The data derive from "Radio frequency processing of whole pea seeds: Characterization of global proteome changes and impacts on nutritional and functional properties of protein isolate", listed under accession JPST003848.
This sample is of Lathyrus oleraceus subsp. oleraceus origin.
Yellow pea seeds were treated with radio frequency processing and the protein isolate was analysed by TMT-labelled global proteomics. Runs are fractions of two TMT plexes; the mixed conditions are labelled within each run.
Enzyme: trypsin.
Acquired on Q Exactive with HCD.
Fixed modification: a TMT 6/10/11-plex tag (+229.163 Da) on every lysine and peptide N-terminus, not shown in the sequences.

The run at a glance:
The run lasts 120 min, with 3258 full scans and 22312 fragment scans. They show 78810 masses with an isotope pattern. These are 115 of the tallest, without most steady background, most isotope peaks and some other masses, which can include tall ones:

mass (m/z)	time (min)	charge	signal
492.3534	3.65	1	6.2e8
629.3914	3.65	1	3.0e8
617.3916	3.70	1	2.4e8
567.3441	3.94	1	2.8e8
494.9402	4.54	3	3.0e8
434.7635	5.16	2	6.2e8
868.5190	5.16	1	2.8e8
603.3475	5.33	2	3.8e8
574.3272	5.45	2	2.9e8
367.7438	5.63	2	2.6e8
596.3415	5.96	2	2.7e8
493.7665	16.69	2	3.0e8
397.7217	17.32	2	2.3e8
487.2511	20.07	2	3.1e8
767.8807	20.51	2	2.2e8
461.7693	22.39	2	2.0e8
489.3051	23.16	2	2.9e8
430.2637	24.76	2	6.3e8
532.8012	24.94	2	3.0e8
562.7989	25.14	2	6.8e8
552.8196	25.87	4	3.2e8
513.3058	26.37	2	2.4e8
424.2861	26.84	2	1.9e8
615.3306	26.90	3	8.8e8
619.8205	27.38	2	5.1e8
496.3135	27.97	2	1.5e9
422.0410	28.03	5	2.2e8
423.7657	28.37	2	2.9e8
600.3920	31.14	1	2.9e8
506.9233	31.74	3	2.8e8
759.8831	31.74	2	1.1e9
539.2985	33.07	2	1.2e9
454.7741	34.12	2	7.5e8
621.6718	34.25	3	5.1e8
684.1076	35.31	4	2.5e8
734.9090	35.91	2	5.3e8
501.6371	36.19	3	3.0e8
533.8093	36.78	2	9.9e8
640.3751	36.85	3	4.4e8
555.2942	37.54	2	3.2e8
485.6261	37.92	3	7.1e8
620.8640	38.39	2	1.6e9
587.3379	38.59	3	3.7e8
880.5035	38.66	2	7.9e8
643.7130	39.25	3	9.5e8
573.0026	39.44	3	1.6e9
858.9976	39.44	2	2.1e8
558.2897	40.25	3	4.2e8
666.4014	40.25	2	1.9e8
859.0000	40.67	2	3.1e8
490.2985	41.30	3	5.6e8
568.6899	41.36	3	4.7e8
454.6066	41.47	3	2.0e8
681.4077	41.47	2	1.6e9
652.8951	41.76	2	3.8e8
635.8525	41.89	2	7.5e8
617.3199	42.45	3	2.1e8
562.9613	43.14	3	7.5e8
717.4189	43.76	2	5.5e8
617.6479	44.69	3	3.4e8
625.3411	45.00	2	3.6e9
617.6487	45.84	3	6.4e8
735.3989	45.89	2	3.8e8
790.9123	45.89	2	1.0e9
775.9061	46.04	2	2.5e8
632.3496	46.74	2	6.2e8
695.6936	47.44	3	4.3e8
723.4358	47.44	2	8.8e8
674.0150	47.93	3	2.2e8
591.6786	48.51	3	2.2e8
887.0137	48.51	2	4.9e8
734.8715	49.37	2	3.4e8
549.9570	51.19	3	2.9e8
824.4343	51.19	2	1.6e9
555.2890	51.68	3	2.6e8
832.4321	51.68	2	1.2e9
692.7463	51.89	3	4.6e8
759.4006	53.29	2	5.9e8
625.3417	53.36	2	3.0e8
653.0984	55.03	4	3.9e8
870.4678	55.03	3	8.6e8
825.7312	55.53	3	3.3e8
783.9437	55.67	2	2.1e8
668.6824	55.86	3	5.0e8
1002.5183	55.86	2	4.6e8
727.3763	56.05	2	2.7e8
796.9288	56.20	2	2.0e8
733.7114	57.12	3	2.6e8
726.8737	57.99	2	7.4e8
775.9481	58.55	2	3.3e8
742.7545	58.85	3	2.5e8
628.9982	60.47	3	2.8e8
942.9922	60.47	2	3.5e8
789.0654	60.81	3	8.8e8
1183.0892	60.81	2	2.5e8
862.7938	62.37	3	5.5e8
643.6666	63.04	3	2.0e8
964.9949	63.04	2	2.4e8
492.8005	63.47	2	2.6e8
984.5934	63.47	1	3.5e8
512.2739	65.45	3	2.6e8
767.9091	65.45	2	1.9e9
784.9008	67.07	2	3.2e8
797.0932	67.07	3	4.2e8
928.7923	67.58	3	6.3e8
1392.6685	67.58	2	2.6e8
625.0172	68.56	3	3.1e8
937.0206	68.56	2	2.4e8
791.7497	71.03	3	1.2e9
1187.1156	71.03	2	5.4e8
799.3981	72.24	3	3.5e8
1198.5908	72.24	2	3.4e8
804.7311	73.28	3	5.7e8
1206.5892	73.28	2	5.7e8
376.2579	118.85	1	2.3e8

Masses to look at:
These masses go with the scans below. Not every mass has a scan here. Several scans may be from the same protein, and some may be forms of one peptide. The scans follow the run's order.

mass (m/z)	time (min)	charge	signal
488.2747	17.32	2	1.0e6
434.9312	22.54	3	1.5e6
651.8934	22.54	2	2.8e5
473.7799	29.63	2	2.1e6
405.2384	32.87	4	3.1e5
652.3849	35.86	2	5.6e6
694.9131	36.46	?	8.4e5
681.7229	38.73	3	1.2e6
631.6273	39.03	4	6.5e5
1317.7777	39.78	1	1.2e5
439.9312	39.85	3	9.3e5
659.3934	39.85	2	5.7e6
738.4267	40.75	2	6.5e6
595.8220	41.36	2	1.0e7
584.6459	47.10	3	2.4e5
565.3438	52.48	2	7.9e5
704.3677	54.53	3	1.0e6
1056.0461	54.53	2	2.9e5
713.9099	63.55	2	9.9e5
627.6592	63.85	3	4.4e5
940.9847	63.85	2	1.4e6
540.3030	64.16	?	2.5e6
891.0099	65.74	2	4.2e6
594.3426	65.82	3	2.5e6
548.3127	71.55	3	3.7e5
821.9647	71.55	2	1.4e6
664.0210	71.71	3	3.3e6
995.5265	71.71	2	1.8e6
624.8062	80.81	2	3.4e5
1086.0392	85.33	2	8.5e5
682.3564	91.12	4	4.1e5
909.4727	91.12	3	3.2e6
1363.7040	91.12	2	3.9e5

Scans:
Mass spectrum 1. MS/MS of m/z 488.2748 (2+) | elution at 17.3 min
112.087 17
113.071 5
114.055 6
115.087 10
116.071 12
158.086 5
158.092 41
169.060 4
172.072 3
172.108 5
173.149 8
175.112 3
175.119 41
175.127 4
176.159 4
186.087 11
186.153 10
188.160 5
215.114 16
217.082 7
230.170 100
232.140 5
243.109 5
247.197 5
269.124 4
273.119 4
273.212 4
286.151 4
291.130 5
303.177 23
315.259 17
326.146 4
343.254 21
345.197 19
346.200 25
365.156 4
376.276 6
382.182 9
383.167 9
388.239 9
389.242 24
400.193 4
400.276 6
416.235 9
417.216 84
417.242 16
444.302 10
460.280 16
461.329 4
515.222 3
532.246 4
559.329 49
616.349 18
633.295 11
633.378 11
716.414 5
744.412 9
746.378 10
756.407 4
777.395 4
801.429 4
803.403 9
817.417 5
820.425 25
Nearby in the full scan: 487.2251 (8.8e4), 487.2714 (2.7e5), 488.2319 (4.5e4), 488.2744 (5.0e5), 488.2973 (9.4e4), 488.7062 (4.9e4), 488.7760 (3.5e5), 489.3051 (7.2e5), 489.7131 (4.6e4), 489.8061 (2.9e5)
Annotated peaks: y1 = 175.12 | y2 = 232.14 | y4 = 417.22 | y5 = 532.25 | y6 = 633.30 | b1 = 343.25 | b2 = 444.30 | b3 = 559.33 | b4 = 616.35 | b5 = 744.41 | b6 = 801.43 | y1-NH3 = 158.09 | y2-NH3 = 215.11 | y4-NH3 = 400.19 | y5-NH3 = 515.22 | a1 = 315.26 | a5 = 716.41 | GQ internal = 186.09 | TD internal = 217.08 | GQG internal = 243.11 | immonium R-NH3 = 112.09 | whole tag = 230.17
Ranking:
1) LTDGQGR: 0.99

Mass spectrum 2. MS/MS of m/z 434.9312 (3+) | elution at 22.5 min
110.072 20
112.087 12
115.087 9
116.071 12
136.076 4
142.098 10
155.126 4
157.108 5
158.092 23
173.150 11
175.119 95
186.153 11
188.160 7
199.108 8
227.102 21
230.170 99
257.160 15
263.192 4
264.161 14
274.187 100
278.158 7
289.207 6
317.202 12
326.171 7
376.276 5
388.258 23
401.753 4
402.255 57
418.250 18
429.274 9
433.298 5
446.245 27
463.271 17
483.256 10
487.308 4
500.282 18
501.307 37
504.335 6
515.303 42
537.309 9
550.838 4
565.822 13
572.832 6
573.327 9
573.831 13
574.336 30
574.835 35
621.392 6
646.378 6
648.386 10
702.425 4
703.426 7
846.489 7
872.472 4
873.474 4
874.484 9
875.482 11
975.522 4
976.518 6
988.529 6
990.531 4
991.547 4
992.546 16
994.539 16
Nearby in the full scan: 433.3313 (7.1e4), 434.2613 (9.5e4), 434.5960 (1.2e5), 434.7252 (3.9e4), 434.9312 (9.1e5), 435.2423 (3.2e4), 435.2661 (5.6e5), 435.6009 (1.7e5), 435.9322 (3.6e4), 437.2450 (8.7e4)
Annotated peaks: y1 = 175.12 | y2 = 274.19 | y4 = 500.28 | y5++ = 429.27 | b1 = 317.20 | b2 = 446.25 | b3++ = 402.26 | b5++ = 515.30 | y1-H2O = 157.11 | y1-NH3 = 158.09 | y2-NH3 = 257.16 | y4-NH3 = 483.26 | a1 = 289.21 | a2 = 418.25 | PE-CO internal = 199.11 | PE internal = 227.10 | PEV internal = 326.17 | EK internal = 487.31 | immonium R-NH3 = 112.09 | whole tag = 230.17
Ranking:
1) SEKPEVR: 0.98

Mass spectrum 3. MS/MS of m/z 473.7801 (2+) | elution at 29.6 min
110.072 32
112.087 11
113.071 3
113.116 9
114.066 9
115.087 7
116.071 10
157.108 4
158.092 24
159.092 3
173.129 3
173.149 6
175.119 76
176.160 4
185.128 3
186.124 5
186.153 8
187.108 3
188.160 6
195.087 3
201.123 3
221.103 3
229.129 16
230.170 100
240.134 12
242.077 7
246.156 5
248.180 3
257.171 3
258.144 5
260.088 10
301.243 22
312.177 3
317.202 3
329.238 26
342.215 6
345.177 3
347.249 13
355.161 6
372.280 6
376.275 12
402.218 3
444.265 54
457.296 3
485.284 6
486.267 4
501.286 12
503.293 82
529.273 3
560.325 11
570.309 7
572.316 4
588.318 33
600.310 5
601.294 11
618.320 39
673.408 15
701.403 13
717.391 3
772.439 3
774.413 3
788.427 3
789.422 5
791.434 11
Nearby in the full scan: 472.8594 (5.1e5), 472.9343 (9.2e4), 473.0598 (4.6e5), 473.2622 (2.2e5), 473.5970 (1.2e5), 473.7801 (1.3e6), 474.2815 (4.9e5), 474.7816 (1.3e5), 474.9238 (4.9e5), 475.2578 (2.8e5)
Annotated peaks: y1 = 175.12 | y2 = 246.16 | y5 = 503.29 | y6 = 618.32 | b1 = 329.24 | b2 = 444.27 | b3 = 501.29 | b4 = 588.32 | b5 = 701.40 | b6 = 772.44 | y1-H2O = 157.11 | y1-NH3 = 158.09 | y2-NH3 = 229.13 | y3-NH3 = 342.22 | y5-H2O = 485.28 | y5-NH3 = 486.27 | y6-H2O = 600.31 | y6-NH3 = 601.29 | b4-H2O = 570.31 | a1 = 301.24 | a4 = 560.33 | a5 = 673.41 | SL-CO internal = 173.13 | LA internal = 185.13 | SL internal = 201.12 | GSL-H2O internal = 240.13 | N[Deamidated]GS-H2O internal = 242.08 | GSL internal = 258.14 | N[Deamidated]GS internal = 260.09 | immonium R-NH3 = 112.09 | whole tag = 230.17
Ranking:
1) VN[Deamidated]GSLAR: 0.99

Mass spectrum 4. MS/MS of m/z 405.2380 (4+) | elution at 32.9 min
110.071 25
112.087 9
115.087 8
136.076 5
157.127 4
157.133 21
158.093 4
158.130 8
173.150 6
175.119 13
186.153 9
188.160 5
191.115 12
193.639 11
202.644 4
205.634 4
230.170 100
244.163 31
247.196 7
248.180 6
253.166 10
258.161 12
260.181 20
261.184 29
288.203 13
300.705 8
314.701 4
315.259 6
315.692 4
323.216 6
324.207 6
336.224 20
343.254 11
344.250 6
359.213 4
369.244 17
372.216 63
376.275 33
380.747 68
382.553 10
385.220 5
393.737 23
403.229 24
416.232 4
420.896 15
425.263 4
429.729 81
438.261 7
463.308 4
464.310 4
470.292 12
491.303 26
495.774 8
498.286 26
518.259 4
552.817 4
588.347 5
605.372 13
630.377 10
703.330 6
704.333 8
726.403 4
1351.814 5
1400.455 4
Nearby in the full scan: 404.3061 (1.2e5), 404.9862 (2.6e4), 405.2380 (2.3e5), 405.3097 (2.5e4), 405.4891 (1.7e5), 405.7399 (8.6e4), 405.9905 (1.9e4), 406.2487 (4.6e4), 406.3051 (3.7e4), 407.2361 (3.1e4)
Annotated peaks: y1 = 376.28 | y2 = 491.30 | y3++ = 324.21 | y4++ = 380.75 | y5++ = 438.26 | y6++ = 495.77 | b1++ = 193.64 | b2++ = 258.16 | b3++ = 314.70 | b4++ = 372.22 | b5++ = 429.73 | y3-NH3 = 630.38 | y3-NH3++ = 315.69 | b2-NH3 = 498.29 | b4-NH3 = 726.40 | DLR internal = 385.22 | immonium R-NH3 = 112.09 | whole tag = 230.17
Ranking:
1) RELDDLRDK: 0.99

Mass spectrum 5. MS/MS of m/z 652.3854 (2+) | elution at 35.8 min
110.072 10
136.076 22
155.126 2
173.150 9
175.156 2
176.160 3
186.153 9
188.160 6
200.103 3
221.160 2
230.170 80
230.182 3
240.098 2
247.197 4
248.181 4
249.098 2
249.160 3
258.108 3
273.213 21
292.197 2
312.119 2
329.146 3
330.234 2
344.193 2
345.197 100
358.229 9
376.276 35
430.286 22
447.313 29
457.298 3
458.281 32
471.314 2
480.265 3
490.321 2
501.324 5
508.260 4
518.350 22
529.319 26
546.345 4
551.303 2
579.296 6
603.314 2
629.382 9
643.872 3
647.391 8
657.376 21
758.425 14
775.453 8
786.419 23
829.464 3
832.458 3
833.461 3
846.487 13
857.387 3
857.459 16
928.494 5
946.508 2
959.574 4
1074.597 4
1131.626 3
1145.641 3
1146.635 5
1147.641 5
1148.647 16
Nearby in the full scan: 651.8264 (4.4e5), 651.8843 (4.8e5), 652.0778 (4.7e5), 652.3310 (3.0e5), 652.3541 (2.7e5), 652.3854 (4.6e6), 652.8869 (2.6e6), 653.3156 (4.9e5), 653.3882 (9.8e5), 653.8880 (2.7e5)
Annotated peaks: y1 = 376.28 | y2 = 447.31 | y3 = 518.35 | y4 = 647.39 | y5 = 775.45 | y6 = 846.49 | y7 = 959.57 | b1 = 345.20 | b2 = 458.28 | b3 = 529.32 | b4 = 657.38 | b5 = 786.42 | b6 = 857.46 | b7 = 928.49 | y4-H2O = 629.38 | y5-NH3 = 758.43 | y6-NH3 = 829.46 | a2 = 430.29 | a3 = 501.32 | parent-NH3++ = 643.87 | AQ internal = 200.10 | QE-H2O internal = 240.10 | QE internal = 258.11 | AQE internal = 329.15 | whole tag = 230.17
Ranking:
1) DIAQEAAK: 0.99

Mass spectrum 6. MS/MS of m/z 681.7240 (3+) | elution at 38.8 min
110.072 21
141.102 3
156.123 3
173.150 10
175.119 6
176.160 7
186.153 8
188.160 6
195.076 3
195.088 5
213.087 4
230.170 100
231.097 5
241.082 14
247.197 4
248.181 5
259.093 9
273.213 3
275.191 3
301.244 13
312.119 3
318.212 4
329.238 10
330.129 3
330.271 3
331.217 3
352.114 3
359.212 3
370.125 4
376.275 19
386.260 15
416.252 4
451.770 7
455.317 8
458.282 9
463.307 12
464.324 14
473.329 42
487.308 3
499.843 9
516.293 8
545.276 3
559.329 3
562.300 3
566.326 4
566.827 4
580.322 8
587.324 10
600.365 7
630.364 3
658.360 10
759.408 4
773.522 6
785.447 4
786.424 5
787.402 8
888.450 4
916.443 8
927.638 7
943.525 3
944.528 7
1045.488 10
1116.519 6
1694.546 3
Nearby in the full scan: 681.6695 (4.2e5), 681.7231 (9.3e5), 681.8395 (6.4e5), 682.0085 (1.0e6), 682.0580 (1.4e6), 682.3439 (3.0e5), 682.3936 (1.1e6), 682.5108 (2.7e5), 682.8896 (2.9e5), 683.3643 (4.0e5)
Annotated peaks: y1 = 376.28 | y2 = 473.33 | y4 = 927.64 | y4++ = 464.32 | y5++ = 499.84 | b1 = 329.24 | b2 = 458.28 | b3 = 587.32 | b4 = 658.36 | b5 = 787.40 | b6 = 916.44 | b7 = 1045.49 | b8 = 1116.52 | y2-H2O = 455.32 | a1 = 301.24 | a3 = 559.33 | a4 = 630.36 | a5 = 759.41 | a6 = 888.45 | EEA-H2O internal = 312.12 | EEA internal = 330.13 | whole tag = 230.17
Ranking:
1) VEEAEEEAPKPK: 0.99

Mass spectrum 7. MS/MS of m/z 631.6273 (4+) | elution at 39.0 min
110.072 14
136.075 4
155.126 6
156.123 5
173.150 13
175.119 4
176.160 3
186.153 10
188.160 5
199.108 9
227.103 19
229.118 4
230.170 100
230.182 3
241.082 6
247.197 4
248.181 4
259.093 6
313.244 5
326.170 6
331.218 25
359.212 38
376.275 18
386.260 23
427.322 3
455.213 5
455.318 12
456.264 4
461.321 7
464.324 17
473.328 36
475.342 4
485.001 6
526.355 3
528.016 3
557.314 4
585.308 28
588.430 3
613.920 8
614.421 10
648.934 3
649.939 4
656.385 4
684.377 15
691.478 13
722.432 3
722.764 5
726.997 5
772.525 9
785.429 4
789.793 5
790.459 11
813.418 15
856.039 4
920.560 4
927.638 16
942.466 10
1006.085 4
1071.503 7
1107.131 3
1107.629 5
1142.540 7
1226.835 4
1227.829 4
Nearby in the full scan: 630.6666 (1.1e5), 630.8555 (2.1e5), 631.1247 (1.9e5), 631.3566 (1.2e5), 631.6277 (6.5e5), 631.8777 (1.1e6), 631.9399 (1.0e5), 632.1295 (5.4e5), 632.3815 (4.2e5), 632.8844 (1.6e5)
Annotated peaks: y1 = 376.28 | y2 = 473.33 | y4 = 927.64 | y4++ = 464.32 | y6++ = 691.48 | y6+++ = 461.32 | y7++ = 727.00 | y7+++ = 485.00 | y8+++ = 528.02 | y9++ = 856.04 | y10++ = 920.56 | y13+++ = 722.43 | b1 = 359.21 | b2 = 456.26 | b3 = 585.31 | b4 = 684.38 | b5 = 813.42 | b6 = 942.47 | b7 = 1071.50 | b8 = 1142.54 | y2-H2O = 455.32 | a1 = 331.22 | a3 = 557.31 | a4 = 656.39 | a5 = 785.43 | PE-CO internal = 199.11 | PE internal = 227.10 | EV internal = 229.12 | EE-H2O internal = 241.08 | EE internal = 259.09 | PEV internal = 326.17 | PEVE internal = 455.21 | APK internal = 526.36 | whole tag = 230.17 | y13+++ iso1 = 722.76
Ranking:
1) EPEVEEEAPKPKPK: 0.99

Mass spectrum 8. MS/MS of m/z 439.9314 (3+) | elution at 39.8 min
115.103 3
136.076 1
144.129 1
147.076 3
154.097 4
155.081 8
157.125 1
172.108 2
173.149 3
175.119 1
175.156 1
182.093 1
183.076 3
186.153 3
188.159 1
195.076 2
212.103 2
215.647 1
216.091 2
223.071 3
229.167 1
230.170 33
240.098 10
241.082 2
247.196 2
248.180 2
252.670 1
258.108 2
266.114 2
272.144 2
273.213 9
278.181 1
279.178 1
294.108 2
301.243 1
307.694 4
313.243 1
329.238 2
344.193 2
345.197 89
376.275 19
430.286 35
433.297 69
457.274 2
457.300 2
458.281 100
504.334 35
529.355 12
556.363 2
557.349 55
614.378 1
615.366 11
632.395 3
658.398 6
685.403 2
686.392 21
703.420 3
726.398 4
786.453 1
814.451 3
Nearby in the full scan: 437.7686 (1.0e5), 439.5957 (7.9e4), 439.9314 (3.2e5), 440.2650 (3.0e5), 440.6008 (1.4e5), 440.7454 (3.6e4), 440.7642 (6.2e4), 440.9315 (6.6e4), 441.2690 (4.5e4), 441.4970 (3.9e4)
Annotated peaks: y1 = 376.28 | y2 = 433.30 | y3 = 504.33 | y3++ = 252.67 | y4 = 632.40 | b1 = 345.20 | b2 = 458.28 | b3 = 557.35 | b4 = 686.39 | b5 = 814.45 | y4-H2O = 614.38 | y4-NH3 = 615.37 | a2 = 430.29 | a3 = 529.36 | a4 = 658.40 | a5 = 786.45 | EQ-H2O internal = 240.10 | EQ internal = 258.11 | whole tag = 230.17
Ranking:
1) DLVEQAGK: 0.99

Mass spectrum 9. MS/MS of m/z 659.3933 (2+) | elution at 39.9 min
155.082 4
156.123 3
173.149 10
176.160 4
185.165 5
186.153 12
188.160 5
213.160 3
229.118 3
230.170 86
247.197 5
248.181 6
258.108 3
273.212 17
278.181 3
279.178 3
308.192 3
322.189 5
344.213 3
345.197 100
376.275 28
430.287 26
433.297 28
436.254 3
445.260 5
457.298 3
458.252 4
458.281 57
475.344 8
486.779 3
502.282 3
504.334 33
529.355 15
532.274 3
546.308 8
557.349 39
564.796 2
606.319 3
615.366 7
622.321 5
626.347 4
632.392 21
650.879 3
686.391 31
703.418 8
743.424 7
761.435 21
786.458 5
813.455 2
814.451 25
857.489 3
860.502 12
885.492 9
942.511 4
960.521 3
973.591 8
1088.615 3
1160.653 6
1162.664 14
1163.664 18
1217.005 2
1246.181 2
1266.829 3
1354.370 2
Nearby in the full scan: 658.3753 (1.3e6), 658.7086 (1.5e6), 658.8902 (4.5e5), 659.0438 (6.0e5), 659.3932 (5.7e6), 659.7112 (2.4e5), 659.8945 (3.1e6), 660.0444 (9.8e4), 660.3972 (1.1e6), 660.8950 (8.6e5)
Same neutral mass as scan 8, in a different charge state and at about the same time. Recurring here: that scan's b2, b3, b4, b5, y1, y2, y3 and y4.
Annotated peaks: y1 = 376.28 | y2 = 433.30 | y3 = 504.33 | y4 = 632.39 | y5 = 761.44 | y6 = 860.50 | y7 = 973.59 | b1 = 345.20 | b2 = 458.28 | b3 = 557.35 | b4 = 686.39 | b5 = 814.45 | b6 = 885.49 | b7 = 942.51 | y4-NH3 = 615.37 | y5-H2O = 743.42 | a2 = 430.29 | a3 = 529.36 | a5 = 786.46 | a6 = 857.49 | parent-NH3++ = 650.88 | LV-CO internal = 185.17 | LV internal = 213.16 | VE internal = 229.12 | EQ internal = 258.11 | whole tag = 230.17
Ranking:
1) DLVEQAGK: 0.99

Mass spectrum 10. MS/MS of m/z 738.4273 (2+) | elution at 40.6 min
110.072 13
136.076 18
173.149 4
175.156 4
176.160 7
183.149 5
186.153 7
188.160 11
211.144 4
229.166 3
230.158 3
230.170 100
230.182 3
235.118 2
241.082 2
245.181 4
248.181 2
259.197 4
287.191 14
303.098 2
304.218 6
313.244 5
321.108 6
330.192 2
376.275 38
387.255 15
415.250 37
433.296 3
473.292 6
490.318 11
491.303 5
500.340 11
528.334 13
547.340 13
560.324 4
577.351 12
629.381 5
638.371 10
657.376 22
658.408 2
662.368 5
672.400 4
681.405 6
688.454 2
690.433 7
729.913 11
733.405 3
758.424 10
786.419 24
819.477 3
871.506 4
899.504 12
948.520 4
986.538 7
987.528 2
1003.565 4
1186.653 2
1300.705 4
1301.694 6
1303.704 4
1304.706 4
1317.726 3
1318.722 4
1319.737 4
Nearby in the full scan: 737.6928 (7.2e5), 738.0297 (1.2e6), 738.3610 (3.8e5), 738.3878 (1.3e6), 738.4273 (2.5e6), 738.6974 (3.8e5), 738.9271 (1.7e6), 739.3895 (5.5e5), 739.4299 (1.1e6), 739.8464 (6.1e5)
Annotated peaks: no assignments
Ranking: no peptide assigned

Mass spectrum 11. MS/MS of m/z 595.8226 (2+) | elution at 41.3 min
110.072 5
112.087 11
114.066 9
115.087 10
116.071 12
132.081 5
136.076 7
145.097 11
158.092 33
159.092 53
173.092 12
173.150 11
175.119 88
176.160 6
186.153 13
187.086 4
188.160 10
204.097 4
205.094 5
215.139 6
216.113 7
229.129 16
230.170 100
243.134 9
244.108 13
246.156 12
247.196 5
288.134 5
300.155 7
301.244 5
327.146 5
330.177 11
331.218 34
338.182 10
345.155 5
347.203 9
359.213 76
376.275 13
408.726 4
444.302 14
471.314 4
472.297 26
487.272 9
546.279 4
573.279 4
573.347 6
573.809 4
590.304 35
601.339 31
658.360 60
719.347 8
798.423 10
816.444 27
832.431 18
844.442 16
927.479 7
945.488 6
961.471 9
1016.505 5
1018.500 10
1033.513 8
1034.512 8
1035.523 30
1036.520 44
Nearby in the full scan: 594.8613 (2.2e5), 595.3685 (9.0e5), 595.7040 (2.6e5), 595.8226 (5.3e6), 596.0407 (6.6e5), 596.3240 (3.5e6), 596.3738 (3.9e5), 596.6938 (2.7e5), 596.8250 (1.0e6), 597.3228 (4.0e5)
Annotated peaks: y1 = 175.12 | y2 = 246.16 | y3 = 347.20 | y5 = 590.30 | y6 = 719.35 | y7 = 832.43 | b1 = 359.21 | b2 = 472.30 | b3 = 601.34 | b4 = 658.36 | b5 = 844.44 | b6 = 945.49 | y1-NH3 = 158.09 | y2-NH3 = 229.13 | y3-NH3 = 330.18 | y5-NH3 = 573.28 | b6-H2O = 927.48 | a1 = 331.22 | a2 = 444.30 | a3 = 573.35 | a5 = 816.44 | TA-CO internal = 145.10 | TA internal = 173.09 | IE-CO internal = 215.14 | GW-CO internal = 216.11 | IE internal = 243.13 | GW internal = 244.11 | WT internal = 288.13 | IEG internal = 300.16 | GWT-H2O internal = 327.15 | GWT internal = 345.16 | immonium R-NH3 = 112.09 | immonium W = 159.09 | whole tag = 230.17
Ranking:
1) EIEGWTAR: 0.99

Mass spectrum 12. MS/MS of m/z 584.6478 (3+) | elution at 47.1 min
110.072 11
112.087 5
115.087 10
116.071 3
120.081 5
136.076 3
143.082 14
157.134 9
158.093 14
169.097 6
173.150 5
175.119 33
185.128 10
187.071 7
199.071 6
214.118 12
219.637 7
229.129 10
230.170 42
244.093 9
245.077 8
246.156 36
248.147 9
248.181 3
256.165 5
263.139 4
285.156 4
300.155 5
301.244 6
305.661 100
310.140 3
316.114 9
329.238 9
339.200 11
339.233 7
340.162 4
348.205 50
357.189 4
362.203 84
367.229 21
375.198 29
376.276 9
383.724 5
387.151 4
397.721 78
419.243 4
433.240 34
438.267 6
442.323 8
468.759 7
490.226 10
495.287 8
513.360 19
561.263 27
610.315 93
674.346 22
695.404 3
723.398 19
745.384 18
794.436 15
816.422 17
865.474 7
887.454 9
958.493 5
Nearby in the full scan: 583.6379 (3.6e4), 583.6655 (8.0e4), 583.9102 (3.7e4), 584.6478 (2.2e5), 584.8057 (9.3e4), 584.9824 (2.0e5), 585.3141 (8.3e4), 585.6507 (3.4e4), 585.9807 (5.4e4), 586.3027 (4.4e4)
Annotated peaks: y1 = 175.12 | y2 = 246.16 | y3 = 375.20 | y4 = 490.23 | y5 = 561.26 | y6 = 674.35 | y7 = 745.38 | y8 = 816.42 | y9 = 887.45 | y10 = 958.49 | b1 = 367.23 | b2 = 438.27 | b2++ = 219.64 | b3 = 495.29 | b3++ = 248.15 | b4 = 610.32 | b4++ = 305.66 | b5 = 723.40 | b5++ = 362.20 | b6 = 794.44 | b6++ = 397.72 | b7 = 865.47 | b7++ = 433.24 | b8++ = 468.76 | y1-NH3 = 158.09 | y2-NH3 = 229.13 | y3-H2O = 357.19 | a1 = 339.23 | a5 = 695.40 | AA-CO internal = 115.09 | AA internal = 143.08 | LA-CO internal = 157.13 | LA internal = 185.13 | AD internal = 187.07 | AAA internal = 214.12 | AGD internal = 244.09 | DE internal = 245.08 | LAA internal = 256.17 | AAAA internal = 285.16 | DLA internal = 300.16 | ADE internal = 316.11 | ADEA internal = 387.15 | immonium H = 110.07 | immonium R-NH3 = 112.09 | whole tag = 230.17
Ranking:
1) HAGDLAAAAALADEAR: 0.99

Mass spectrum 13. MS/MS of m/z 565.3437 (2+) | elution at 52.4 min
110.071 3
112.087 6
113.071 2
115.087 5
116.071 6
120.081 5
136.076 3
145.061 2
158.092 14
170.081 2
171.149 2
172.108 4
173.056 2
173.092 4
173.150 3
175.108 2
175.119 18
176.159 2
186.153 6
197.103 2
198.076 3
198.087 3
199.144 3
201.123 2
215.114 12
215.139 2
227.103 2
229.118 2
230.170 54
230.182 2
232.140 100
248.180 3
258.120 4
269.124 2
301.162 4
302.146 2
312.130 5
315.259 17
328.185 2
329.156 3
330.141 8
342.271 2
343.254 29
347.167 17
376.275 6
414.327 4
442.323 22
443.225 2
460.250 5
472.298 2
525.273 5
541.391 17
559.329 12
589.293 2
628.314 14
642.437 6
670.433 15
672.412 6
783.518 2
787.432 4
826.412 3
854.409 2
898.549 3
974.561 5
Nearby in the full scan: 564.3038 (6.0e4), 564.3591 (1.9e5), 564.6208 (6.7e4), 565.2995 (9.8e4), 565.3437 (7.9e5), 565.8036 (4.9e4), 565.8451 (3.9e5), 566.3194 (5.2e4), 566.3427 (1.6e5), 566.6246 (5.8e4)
Annotated peaks: y1 = 175.12 | y2 = 232.14 | y3 = 347.17 | y4 = 460.25 | y5 = 589.29 | y7 = 787.43 | b1 = 343.25 | b2 = 442.32 | b3 = 541.39 | b4 = 670.43 | b5 = 783.52 | b6 = 898.55 | y1-NH3 = 158.09 | y2-NH3 = 215.11 | y3-H2O = 329.16 | y3-NH3 = 330.14 | y4-NH3 = 443.23 | a1 = 315.26 | a2 = 414.33 | a4 = 642.44 | N[Deamidated]G-CO internal = 145.06 | VV-CO internal = 171.15 | N[Deamidated]G internal = 173.06 | VV internal = 199.14 | VE-CO internal = 201.12 | VE internal = 229.12 | VVE internal = 328.19 | immonium R-NH3 = 112.09 | whole tag = 230.17
Ranking:
1) IVVELN[Deamidated]GR: 0.99

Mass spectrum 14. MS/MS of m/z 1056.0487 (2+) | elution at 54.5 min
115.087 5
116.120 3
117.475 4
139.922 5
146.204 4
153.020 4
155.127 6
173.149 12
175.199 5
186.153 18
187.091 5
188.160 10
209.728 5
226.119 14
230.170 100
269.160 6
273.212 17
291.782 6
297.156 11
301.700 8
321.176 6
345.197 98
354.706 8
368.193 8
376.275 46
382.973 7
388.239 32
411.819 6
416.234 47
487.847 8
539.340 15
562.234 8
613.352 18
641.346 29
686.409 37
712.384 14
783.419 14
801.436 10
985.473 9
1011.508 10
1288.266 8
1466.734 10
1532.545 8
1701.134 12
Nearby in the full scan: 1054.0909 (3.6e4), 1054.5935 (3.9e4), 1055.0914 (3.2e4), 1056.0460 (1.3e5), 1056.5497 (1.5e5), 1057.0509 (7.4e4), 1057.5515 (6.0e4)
Annotated peaks: y1 = 376.28 | y2 = 539.34 | y3 = 686.41 | y4 = 801.44 | b1 = 345.20 | b2 = 416.23 | b4 = 641.35 | b5 = 712.38 | b6 = 783.42 | b8 = 1011.51 | a2 = 388.24 | a4 = 613.35 | PQ internal = 226.12 | APQ internal = 297.16 | APQA internal = 368.19 | whole tag = 230.17
Ranking:
1) DAPQAANNLGEDFYK: 0.99

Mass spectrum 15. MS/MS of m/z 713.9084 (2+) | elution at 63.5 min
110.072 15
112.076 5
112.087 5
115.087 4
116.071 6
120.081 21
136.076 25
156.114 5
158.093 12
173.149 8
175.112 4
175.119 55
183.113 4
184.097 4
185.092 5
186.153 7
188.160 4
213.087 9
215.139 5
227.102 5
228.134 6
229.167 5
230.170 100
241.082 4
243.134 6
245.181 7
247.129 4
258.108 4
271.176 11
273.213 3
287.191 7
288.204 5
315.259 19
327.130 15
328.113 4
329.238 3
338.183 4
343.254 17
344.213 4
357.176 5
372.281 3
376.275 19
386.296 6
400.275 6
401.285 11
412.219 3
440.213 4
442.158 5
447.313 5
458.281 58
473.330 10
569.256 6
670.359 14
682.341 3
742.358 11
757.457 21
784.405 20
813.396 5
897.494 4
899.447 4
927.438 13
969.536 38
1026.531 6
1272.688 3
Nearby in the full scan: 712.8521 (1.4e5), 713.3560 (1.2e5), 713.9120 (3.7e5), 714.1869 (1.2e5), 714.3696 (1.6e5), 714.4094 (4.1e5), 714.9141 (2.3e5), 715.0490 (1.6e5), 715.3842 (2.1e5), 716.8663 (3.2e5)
Annotated peaks: y1 = 175.12 | y2 = 288.20 | y3 = 401.29 | y6 = 757.46 | y8 = 969.54 | b1 = 343.25 | b2 = 458.28 | b4 = 670.36 | b5 = 784.41 | b6 = 897.49 | b7 = 1026.53 | y1-NH3 = 158.09 | y2-NH3 = 271.18 | a1 = 315.26 | DP-CO internal = 185.09 | DP internal = 213.09 | IE-CO internal = 215.14 | NI internal = 228.13 | IE internal = 243.13 | PDN internal = 327.13 | DPD internal = 328.11 | NIE internal = 357.18 | PDNI internal = 440.21 | DPDN internal = 442.16 | PDNIE internal = 569.26 | PDNIEI internal = 682.34 | immonium R-NH3 = 112.09 | whole tag = 230.17
Ranking:
1) IDPDNIEILR: 0.99

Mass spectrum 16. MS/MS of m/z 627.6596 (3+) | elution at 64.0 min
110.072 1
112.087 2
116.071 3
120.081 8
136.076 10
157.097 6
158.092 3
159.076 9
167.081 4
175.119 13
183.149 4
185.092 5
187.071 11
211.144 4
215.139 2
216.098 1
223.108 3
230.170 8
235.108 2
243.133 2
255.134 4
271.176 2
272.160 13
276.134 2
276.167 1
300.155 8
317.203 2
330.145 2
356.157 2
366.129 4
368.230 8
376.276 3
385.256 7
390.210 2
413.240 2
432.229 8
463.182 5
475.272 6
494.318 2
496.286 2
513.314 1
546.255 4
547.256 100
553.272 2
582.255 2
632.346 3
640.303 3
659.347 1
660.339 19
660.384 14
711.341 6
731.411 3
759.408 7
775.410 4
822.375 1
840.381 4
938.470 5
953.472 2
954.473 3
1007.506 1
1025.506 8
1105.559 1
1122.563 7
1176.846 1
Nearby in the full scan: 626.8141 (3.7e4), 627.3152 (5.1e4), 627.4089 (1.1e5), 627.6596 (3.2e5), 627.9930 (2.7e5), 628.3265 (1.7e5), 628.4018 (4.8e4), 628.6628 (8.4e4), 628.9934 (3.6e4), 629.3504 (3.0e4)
Annotated peaks: y1 = 175.12 | y3 = 385.26 | y4 = 513.31 | y5 = 660.38 | y6 = 775.41 | y7 = 938.47 | y8 = 1025.51 | y9 = 1122.56 | b1 = 317.20 | b2 = 432.23 | b3 = 547.26 | b4 = 660.34 | b5 = 759.41 | y1-NH3 = 158.09 | y2-NH3 = 271.18 | y3-NH3 = 368.23 | y4-NH3 = 496.29 | y9-NH3++ = 553.27 | y11-NH3++ = 659.35 | a4 = 632.35 | a5 = 731.41 | PS-CO internal = 157.10 | PS-H2O internal = 167.08 | PI-CO internal = 183.15 | PS internal = 185.09 | PI internal = 211.14 | FQ internal = 276.13 | SYD internal = 366.13 | PSYD internal = 463.18 | immonium R-NH3 = 112.09 | immonium F = 120.08 | immonium Y = 136.08 | whole tag = 230.17
Ranking:
1) SDDIVPSYDFQPIR: 0.99

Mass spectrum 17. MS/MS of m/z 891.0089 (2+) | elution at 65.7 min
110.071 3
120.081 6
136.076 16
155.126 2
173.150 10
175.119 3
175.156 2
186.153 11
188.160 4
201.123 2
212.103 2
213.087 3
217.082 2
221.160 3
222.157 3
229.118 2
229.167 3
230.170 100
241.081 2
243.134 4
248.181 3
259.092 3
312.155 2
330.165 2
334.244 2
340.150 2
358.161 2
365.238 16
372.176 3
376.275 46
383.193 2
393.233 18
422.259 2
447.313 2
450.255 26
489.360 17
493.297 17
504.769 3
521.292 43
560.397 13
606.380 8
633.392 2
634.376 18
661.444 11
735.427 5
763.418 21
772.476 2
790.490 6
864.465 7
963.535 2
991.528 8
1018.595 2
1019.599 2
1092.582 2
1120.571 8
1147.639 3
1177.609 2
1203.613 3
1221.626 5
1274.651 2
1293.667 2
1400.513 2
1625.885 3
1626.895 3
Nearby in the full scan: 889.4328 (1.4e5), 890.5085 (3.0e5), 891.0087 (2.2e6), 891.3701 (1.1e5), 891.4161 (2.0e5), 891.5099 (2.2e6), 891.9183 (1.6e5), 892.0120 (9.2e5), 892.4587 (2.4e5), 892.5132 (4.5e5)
Annotated peaks: y1 = 376.28 | y2 = 489.36 | y3 = 560.40 | y4 = 661.44 | y5 = 790.49 | y7 = 1018.60 | y8 = 1147.64 | b1 = 393.23 | b2 = 450.26 | b3 = 521.29 | b4 = 634.38 | b5 = 763.42 | b7 = 991.53 | b8 = 1120.57 | b9 = 1221.63 | y5-H2O = 772.48 | b9-H2O = 1203.61 | b10-H2O = 1274.65 | a1 = 365.24 | a2 = 422.26 | a3 = 493.30 | a4 = 606.38 | a5 = 735.43 | a7 = 963.54 | a8 = 1092.58 | EV-CO internal = 201.12 | EV internal = 229.12 | EE-H2O internal = 241.08 | IE internal = 243.13 | EE internal = 259.09 | VET-H2O internal = 312.16 | VET internal = 330.17 | EEV-H2O internal = 340.15 | EEV internal = 358.16 | IEE internal = 372.18 | immonium Y = 136.08 | whole tag = 230.17 | y7 iso1 = 1019.60
Ranking:
1) YGAIEEVETAIK: 0.99

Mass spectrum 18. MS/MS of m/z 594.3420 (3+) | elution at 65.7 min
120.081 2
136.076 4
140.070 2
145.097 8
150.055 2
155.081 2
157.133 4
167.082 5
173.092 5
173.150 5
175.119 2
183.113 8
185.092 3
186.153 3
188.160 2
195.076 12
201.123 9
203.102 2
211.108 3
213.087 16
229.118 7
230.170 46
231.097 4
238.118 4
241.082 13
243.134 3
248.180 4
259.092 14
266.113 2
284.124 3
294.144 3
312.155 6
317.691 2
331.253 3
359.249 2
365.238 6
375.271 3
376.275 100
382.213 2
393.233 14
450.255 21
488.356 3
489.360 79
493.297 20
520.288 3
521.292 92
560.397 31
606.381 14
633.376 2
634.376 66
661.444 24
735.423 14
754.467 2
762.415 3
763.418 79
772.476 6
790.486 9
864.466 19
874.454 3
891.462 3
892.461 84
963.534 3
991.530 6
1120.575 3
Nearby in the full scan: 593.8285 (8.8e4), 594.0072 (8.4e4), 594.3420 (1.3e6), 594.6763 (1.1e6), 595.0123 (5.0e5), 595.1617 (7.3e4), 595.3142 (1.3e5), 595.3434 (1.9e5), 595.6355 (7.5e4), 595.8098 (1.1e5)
Same neutral mass as scan 17, in a different charge state and at about the same time. Recurring here: that scan's b5, b7, b8, y1, y2, y3, y4 and y5.
Annotated peaks: y1 = 376.28 | y2 = 489.36 | y3 = 560.40 | y4 = 661.44 | y5 = 790.49 | b1 = 393.23 | b2 = 450.26 | b3 = 521.29 | b4 = 634.38 | b5 = 763.42 | b6 = 892.46 | b7 = 991.53 | b8 = 1120.58 | y1-NH3 = 359.25 | y5-H2O = 772.48 | b6-H2O = 874.45 | a1 = 365.24 | a3 = 493.30 | a4 = 606.38 | a5 = 735.42 | a6 = 864.47 | a7 = 963.53 | TA-CO internal = 145.10 | TA-H2O internal = 155.08 | TA internal = 173.09 | EV-CO internal = 201.12 | ET-CO internal = 203.10 | EV-H2O internal = 211.11 | ET-H2O internal = 213.09 | EV internal = 229.12 | ET internal = 231.10 | EE-H2O internal = 241.08 | IE internal = 243.13 | EE internal = 259.09 | immonium Y = 136.08 | whole tag = 230.17
Ranking:
1) YGAIEEVETAIK: 0.99

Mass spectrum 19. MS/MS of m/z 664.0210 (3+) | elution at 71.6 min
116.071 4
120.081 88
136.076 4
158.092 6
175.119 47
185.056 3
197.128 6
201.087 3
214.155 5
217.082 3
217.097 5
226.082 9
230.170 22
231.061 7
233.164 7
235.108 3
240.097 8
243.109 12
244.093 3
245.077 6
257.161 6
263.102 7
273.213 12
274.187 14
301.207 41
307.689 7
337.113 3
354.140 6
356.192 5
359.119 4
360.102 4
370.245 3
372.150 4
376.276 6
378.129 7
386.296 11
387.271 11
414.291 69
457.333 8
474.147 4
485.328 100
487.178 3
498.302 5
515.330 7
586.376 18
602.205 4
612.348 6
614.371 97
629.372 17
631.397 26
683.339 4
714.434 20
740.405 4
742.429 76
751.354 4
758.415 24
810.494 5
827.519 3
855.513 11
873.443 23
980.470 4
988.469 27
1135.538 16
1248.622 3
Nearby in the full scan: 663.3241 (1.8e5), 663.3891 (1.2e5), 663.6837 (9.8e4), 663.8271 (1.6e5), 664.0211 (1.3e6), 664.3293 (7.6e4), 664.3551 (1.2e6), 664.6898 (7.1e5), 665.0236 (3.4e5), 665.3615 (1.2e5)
Annotated peaks: y1 = 175.12 | y2 = 274.19 | y3 = 387.27 | y4 = 515.33 | y5 = 629.37 | y6 = 758.42 | y7 = 873.44 | y8 = 988.47 | y9 = 1135.54 | y10 = 1248.62 | b1 = 301.21 | b2 = 414.29 | b3 = 485.33 | b4 = 614.37 | b5 = 742.43 | b6 = 855.51 | y1-NH3 = 158.09 | y2-NH3 = 257.16 | y3-NH3 = 370.25 | y4-NH3 = 498.30 | y5-NH3 = 612.35 | y6-H2O = 740.41 | a1 = 273.21 | a2 = 386.30 | a3 = 457.33 | a4 = 586.38 | a5 = 714.43 | a6 = 827.52 | AE internal = 201.09 | DE-CO internal = 217.08 | EN-H2O internal = 226.08 | DD internal = 231.06 | FD-CO internal = 235.11 | NQ internal = 243.11 | EN internal = 244.09 | DE internal = 245.08 | FD internal = 263.10 | ENQ-H2O internal = 354.14 | NQL internal = 356.19 | DEN internal = 359.12 | DDE internal = 360.10 | ENQ internal = 372.15 | FDD internal = 378.13 | DDEN internal = 474.15 | DENQ internal = 487.18 | immonium F = 120.08 | whole tag = 230.17
Ranking:
1) ALAEQLFDDENQLVR: 0.99

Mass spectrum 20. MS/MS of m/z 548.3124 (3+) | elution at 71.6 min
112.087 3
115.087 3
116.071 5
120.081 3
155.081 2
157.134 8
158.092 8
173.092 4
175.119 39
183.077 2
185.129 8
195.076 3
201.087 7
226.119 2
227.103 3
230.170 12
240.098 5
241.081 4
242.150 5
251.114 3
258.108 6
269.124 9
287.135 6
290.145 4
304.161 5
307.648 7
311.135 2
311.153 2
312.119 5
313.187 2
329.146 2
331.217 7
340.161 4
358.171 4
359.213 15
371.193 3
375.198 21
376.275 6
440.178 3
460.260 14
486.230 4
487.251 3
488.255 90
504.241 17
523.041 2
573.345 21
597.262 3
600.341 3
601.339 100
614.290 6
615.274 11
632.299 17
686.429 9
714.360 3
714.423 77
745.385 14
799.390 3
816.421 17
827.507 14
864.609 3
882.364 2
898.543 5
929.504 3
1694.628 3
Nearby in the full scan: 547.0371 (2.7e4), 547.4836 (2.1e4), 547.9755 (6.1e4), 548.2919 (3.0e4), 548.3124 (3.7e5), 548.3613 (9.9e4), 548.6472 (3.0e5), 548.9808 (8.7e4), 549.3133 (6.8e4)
Annotated peaks: y1 = 175.12 | y2 = 304.16 | y3 = 375.20 | y4 = 504.24 | y5 = 632.30 | y6 = 745.39 | y7 = 816.42 | y8 = 929.50 | b1 = 359.21 | b2 = 488.26 | b3 = 601.34 | b4 = 714.42 | b5 = 827.51 | b6 = 898.54 | y1-NH3 = 158.09 | y2-NH3 = 287.14 | y3-NH3 = 358.17 | y4-H2O = 486.23 | y5-H2O = 614.29 | y5-NH3 = 615.27 | y5-H2O++ = 307.65 | y7-NH3 = 799.39 | a1 = 331.22 | a2 = 460.26 | a3 = 573.35 | a4 = 686.43 | IA-CO internal = 157.13 | EA-CO internal = 173.09 | EA-H2O internal = 183.08 | IA internal = 185.13 | EA internal = 201.09 | QE-H2O internal = 240.10 | LQ internal = 242.15 | QE internal = 258.11 | QEA-H2O internal = 311.14 | ALQ internal = 313.19 | QEA internal = 329.15 | LQE internal = 371.19 | immonium R-NH3 = 112.09 | whole tag = 230.17
Ranking:
1) EELLIALQEAER: 0.99

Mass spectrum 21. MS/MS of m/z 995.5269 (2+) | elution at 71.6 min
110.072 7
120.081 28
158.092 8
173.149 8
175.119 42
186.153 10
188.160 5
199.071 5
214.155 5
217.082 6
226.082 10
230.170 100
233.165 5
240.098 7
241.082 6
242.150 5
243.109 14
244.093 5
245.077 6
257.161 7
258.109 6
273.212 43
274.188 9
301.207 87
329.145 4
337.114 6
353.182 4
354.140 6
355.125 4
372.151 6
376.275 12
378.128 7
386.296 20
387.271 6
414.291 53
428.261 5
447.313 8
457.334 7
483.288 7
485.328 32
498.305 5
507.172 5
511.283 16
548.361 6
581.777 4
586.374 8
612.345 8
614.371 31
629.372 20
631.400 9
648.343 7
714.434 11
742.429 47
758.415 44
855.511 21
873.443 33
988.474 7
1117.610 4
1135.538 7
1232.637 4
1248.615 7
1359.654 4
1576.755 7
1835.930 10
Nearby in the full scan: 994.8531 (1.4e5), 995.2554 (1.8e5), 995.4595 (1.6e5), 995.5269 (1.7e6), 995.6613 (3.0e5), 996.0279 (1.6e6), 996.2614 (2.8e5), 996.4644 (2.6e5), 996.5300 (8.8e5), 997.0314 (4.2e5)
Same neutral mass as scan 19, in a different charge state and at about the same time. Shared peaks include scan 19's y2, y3, y5, y6, y7, y8, y9 and y10.
Annotated peaks: y1 = 175.12 | y2 = 274.19 | y3 = 387.27 | y5 = 629.37 | y6 = 758.42 | y7 = 873.44 | y8 = 988.47 | y9 = 1135.54 | y10 = 1248.62 | y13 = 1576.76 | b1 = 301.21 | b2 = 414.29 | b3 = 485.33 | b4 = 614.37 | b5 = 742.43 | b6 = 855.51 | b8 = 1117.61 | b9 = 1232.64 | y1-NH3 = 158.09 | y2-NH3 = 257.16 | y4-NH3 = 498.31 | y5-NH3 = 612.35 | y11-NH3 = 1359.65 | a1 = 273.21 | a2 = 386.30 | a3 = 457.33 | a4 = 586.37 | a5 = 714.43 | QL-CO internal = 214.16 | DE-CO internal = 217.08 | EN-H2O internal = 226.08 | EQ-H2O internal = 240.10 | QL internal = 242.15 | NQ internal = 243.11 | EN internal = 244.09 | DE internal = 245.08 | EQ internal = 258.11 | AEQ internal = 329.15 | ENQ-H2O internal = 354.14 | ENQ internal = 372.15 | FDD internal = 378.13 | FDDE internal = 507.17 | immonium F = 120.08 | whole tag = 230.17
Ranking:
1) ALAEQLFDDENQLVR: 0.99

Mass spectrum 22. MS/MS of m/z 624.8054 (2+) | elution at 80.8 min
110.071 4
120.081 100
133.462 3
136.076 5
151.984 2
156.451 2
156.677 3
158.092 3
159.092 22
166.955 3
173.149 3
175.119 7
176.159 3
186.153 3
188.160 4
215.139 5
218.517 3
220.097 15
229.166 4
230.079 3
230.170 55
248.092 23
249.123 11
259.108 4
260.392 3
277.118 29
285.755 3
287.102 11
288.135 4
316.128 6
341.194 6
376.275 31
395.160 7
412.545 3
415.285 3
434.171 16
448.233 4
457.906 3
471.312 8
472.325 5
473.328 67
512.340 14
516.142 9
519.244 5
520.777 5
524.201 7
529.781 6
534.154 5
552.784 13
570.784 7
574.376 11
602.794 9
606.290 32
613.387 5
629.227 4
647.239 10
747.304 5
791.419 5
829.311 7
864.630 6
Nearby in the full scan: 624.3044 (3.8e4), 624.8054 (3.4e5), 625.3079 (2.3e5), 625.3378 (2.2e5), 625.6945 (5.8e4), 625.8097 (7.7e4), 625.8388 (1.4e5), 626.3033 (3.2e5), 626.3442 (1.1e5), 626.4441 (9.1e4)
Annotated peaks: no assignments
Ranking: no reliable match

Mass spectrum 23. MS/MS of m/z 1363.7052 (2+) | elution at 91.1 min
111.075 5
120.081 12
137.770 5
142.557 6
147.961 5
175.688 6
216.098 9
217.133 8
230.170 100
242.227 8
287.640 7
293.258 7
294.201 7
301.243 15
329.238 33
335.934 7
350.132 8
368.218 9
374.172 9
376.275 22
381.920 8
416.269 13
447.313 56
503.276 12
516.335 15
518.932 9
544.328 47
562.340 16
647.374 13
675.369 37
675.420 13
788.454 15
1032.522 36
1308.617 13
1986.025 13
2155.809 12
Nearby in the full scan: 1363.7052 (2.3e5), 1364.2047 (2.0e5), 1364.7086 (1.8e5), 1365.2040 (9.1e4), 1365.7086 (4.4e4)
Annotated peaks: y1 = 376.28 | y2 = 447.31 | y3 = 562.34 | y4 = 675.42 | b1 = 329.24 | b2 = 416.27 | b3 = 544.33 | b4 = 675.37 | b5 = 788.45 | b7 = 1032.52 | a1 = 301.24 | a3 = 516.34 | a4 = 647.37 | SQ internal = 216.10 | MIE internal = 374.17 | immonium F = 120.08 | whole tag = 230.17
Ranking:
1) VSQMIEDFEPFEGEALLDAK: 0.99

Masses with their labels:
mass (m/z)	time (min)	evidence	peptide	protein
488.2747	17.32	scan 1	LTDGQGR	Chaperone protein ClpB1 (A0A9D4XAN9)
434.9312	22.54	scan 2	SEKPEVR	Large ribosomal subunit protein eL24 (A0A9D4W684)
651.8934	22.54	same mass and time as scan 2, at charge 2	SEKPEVR	Large ribosomal subunit protein eL24 (A0A9D4W684)
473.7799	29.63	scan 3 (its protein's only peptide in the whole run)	VN[Deamidated]GSLAR	Ribosomal protein S25B (A0A9D5AM80) (rests on one peptide)
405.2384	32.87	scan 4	RELDDLRDK	Chaperone protein ClpB1 (A0A9D4XAN9)
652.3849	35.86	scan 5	DIAQEAAK	Large ribosomal subunit protein eL24 (A0A9D4W684)
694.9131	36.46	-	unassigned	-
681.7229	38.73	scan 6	VEEAEEEAPKPK	Elongation factor 1-gamma (A0A9D5BRZ7)
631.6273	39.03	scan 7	EPEVEEEAPKPKPK	a variant or close relative of Elongation factor 1-gamma (A0A9D5BRZ7)
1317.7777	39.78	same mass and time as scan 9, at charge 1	DLVEQAGK	Chaperone protein ClpB1 (A0A9D4XAN9)
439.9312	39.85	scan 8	DLVEQAGK	Chaperone protein ClpB1 (A0A9D4XAN9)
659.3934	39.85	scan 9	DLVEQAGK	Chaperone protein ClpB1 (A0A9D4XAN9)
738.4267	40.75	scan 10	unassigned	-
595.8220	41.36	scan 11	EIEGWTAR	40S ribosomal protein S15a-1 (A0A9D4VJ20)
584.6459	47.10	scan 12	HAGDLAAAAALADEAR	Uncharacterized protein (A0A9D5AP37)
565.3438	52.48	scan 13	IVVELN[Deamidated]GR	40S ribosomal protein S15a-1 (A0A9D4VJ20)
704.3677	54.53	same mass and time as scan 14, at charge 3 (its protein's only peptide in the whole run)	DAPQAANNLGEDFYK	SNF1- protein kinase regulatory subunit gamma-1-like (A0A9D5BC72) (rests on one peptide)
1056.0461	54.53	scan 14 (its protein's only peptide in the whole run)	DAPQAANNLGEDFYK	SNF1- protein kinase regulatory subunit gamma-1-like (A0A9D5BC72) (rests on one peptide)
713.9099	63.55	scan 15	IDPDNIEILR	Uncharacterized protein (A0A9D5AP37)
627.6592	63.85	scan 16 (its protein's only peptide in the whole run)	SDDIVPSYDFQPIR	DUF1421 domain-containing protein (A0A9D5GUN4) (rests on one peptide)
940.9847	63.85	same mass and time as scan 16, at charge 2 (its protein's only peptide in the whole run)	SDDIVPSYDFQPIR	DUF1421 domain-containing protein (A0A9D5GUN4) (rests on one peptide)
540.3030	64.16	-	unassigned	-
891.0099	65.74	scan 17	YGAIEEVETAIK	Chaperone protein ClpB1 (A0A9D4XAN9)
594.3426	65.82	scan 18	YGAIEEVETAIK	Chaperone protein ClpB1 (A0A9D4XAN9)
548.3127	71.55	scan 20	EELLIALQEAER	Chaperone protein ClpB1 (A0A9D4XAN9)
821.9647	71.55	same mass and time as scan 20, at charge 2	EELLIALQEAER	Chaperone protein ClpB1 (A0A9D4XAN9)
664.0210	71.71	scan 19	ALAEQLFDDENQLVR	Chaperone protein ClpB1 (A0A9D4XAN9)
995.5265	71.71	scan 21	ALAEQLFDDENQLVR	Chaperone protein ClpB1 (A0A9D4XAN9)
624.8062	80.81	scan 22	unassigned	-
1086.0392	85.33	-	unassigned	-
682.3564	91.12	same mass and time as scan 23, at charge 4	VSQMIEDFEPFEGEALLDAK	Elongation factor 1-gamma (A0A9D5BRZ7)
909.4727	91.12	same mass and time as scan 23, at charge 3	VSQMIEDFEPFEGEALLDAK	Elongation factor 1-gamma (A0A9D5BRZ7)
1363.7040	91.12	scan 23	VSQMIEDFEPFEGEALLDAK	Elongation factor 1-gamma (A0A9D5BRZ7)

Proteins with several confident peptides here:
- Scans 1, 4, 8, 9, 17, 18, 19, 20 and 21: 6 peptides of Chaperone protein ClpB1 (KIW84_041651, A0A9D4XAN9). These scans cover residues 170-177, 447-455, 481-492, 504-515, 621-635 and 703-709 of its 912 residues.
- Scans 2 and 5: 2 peptides of Large ribosomal subunit protein eL24 (KIW84_062114, A0A9D4W684). These scans cover residues 64-71 and 98-104 of its 164 residues.
- Scans 6, 7 and 23: 3 peptides of Elongation factor 1-gamma (KIW84_015908, A0A9D5BRZ7) or of its close relatives.
- Scans 11 and 13: 2 peptides of 40S ribosomal protein S15a-1 (KIW84_071294, A0A9D4VJ20). These scans cover residues 61-68 and 85-92 of its 130 residues.
- Scans 12 and 15: 2 peptides of Uncharacterized protein (KIW84_058243, A0A9D5AP37). These scans cover residues 157-166 and 477-492 of its 952 residues.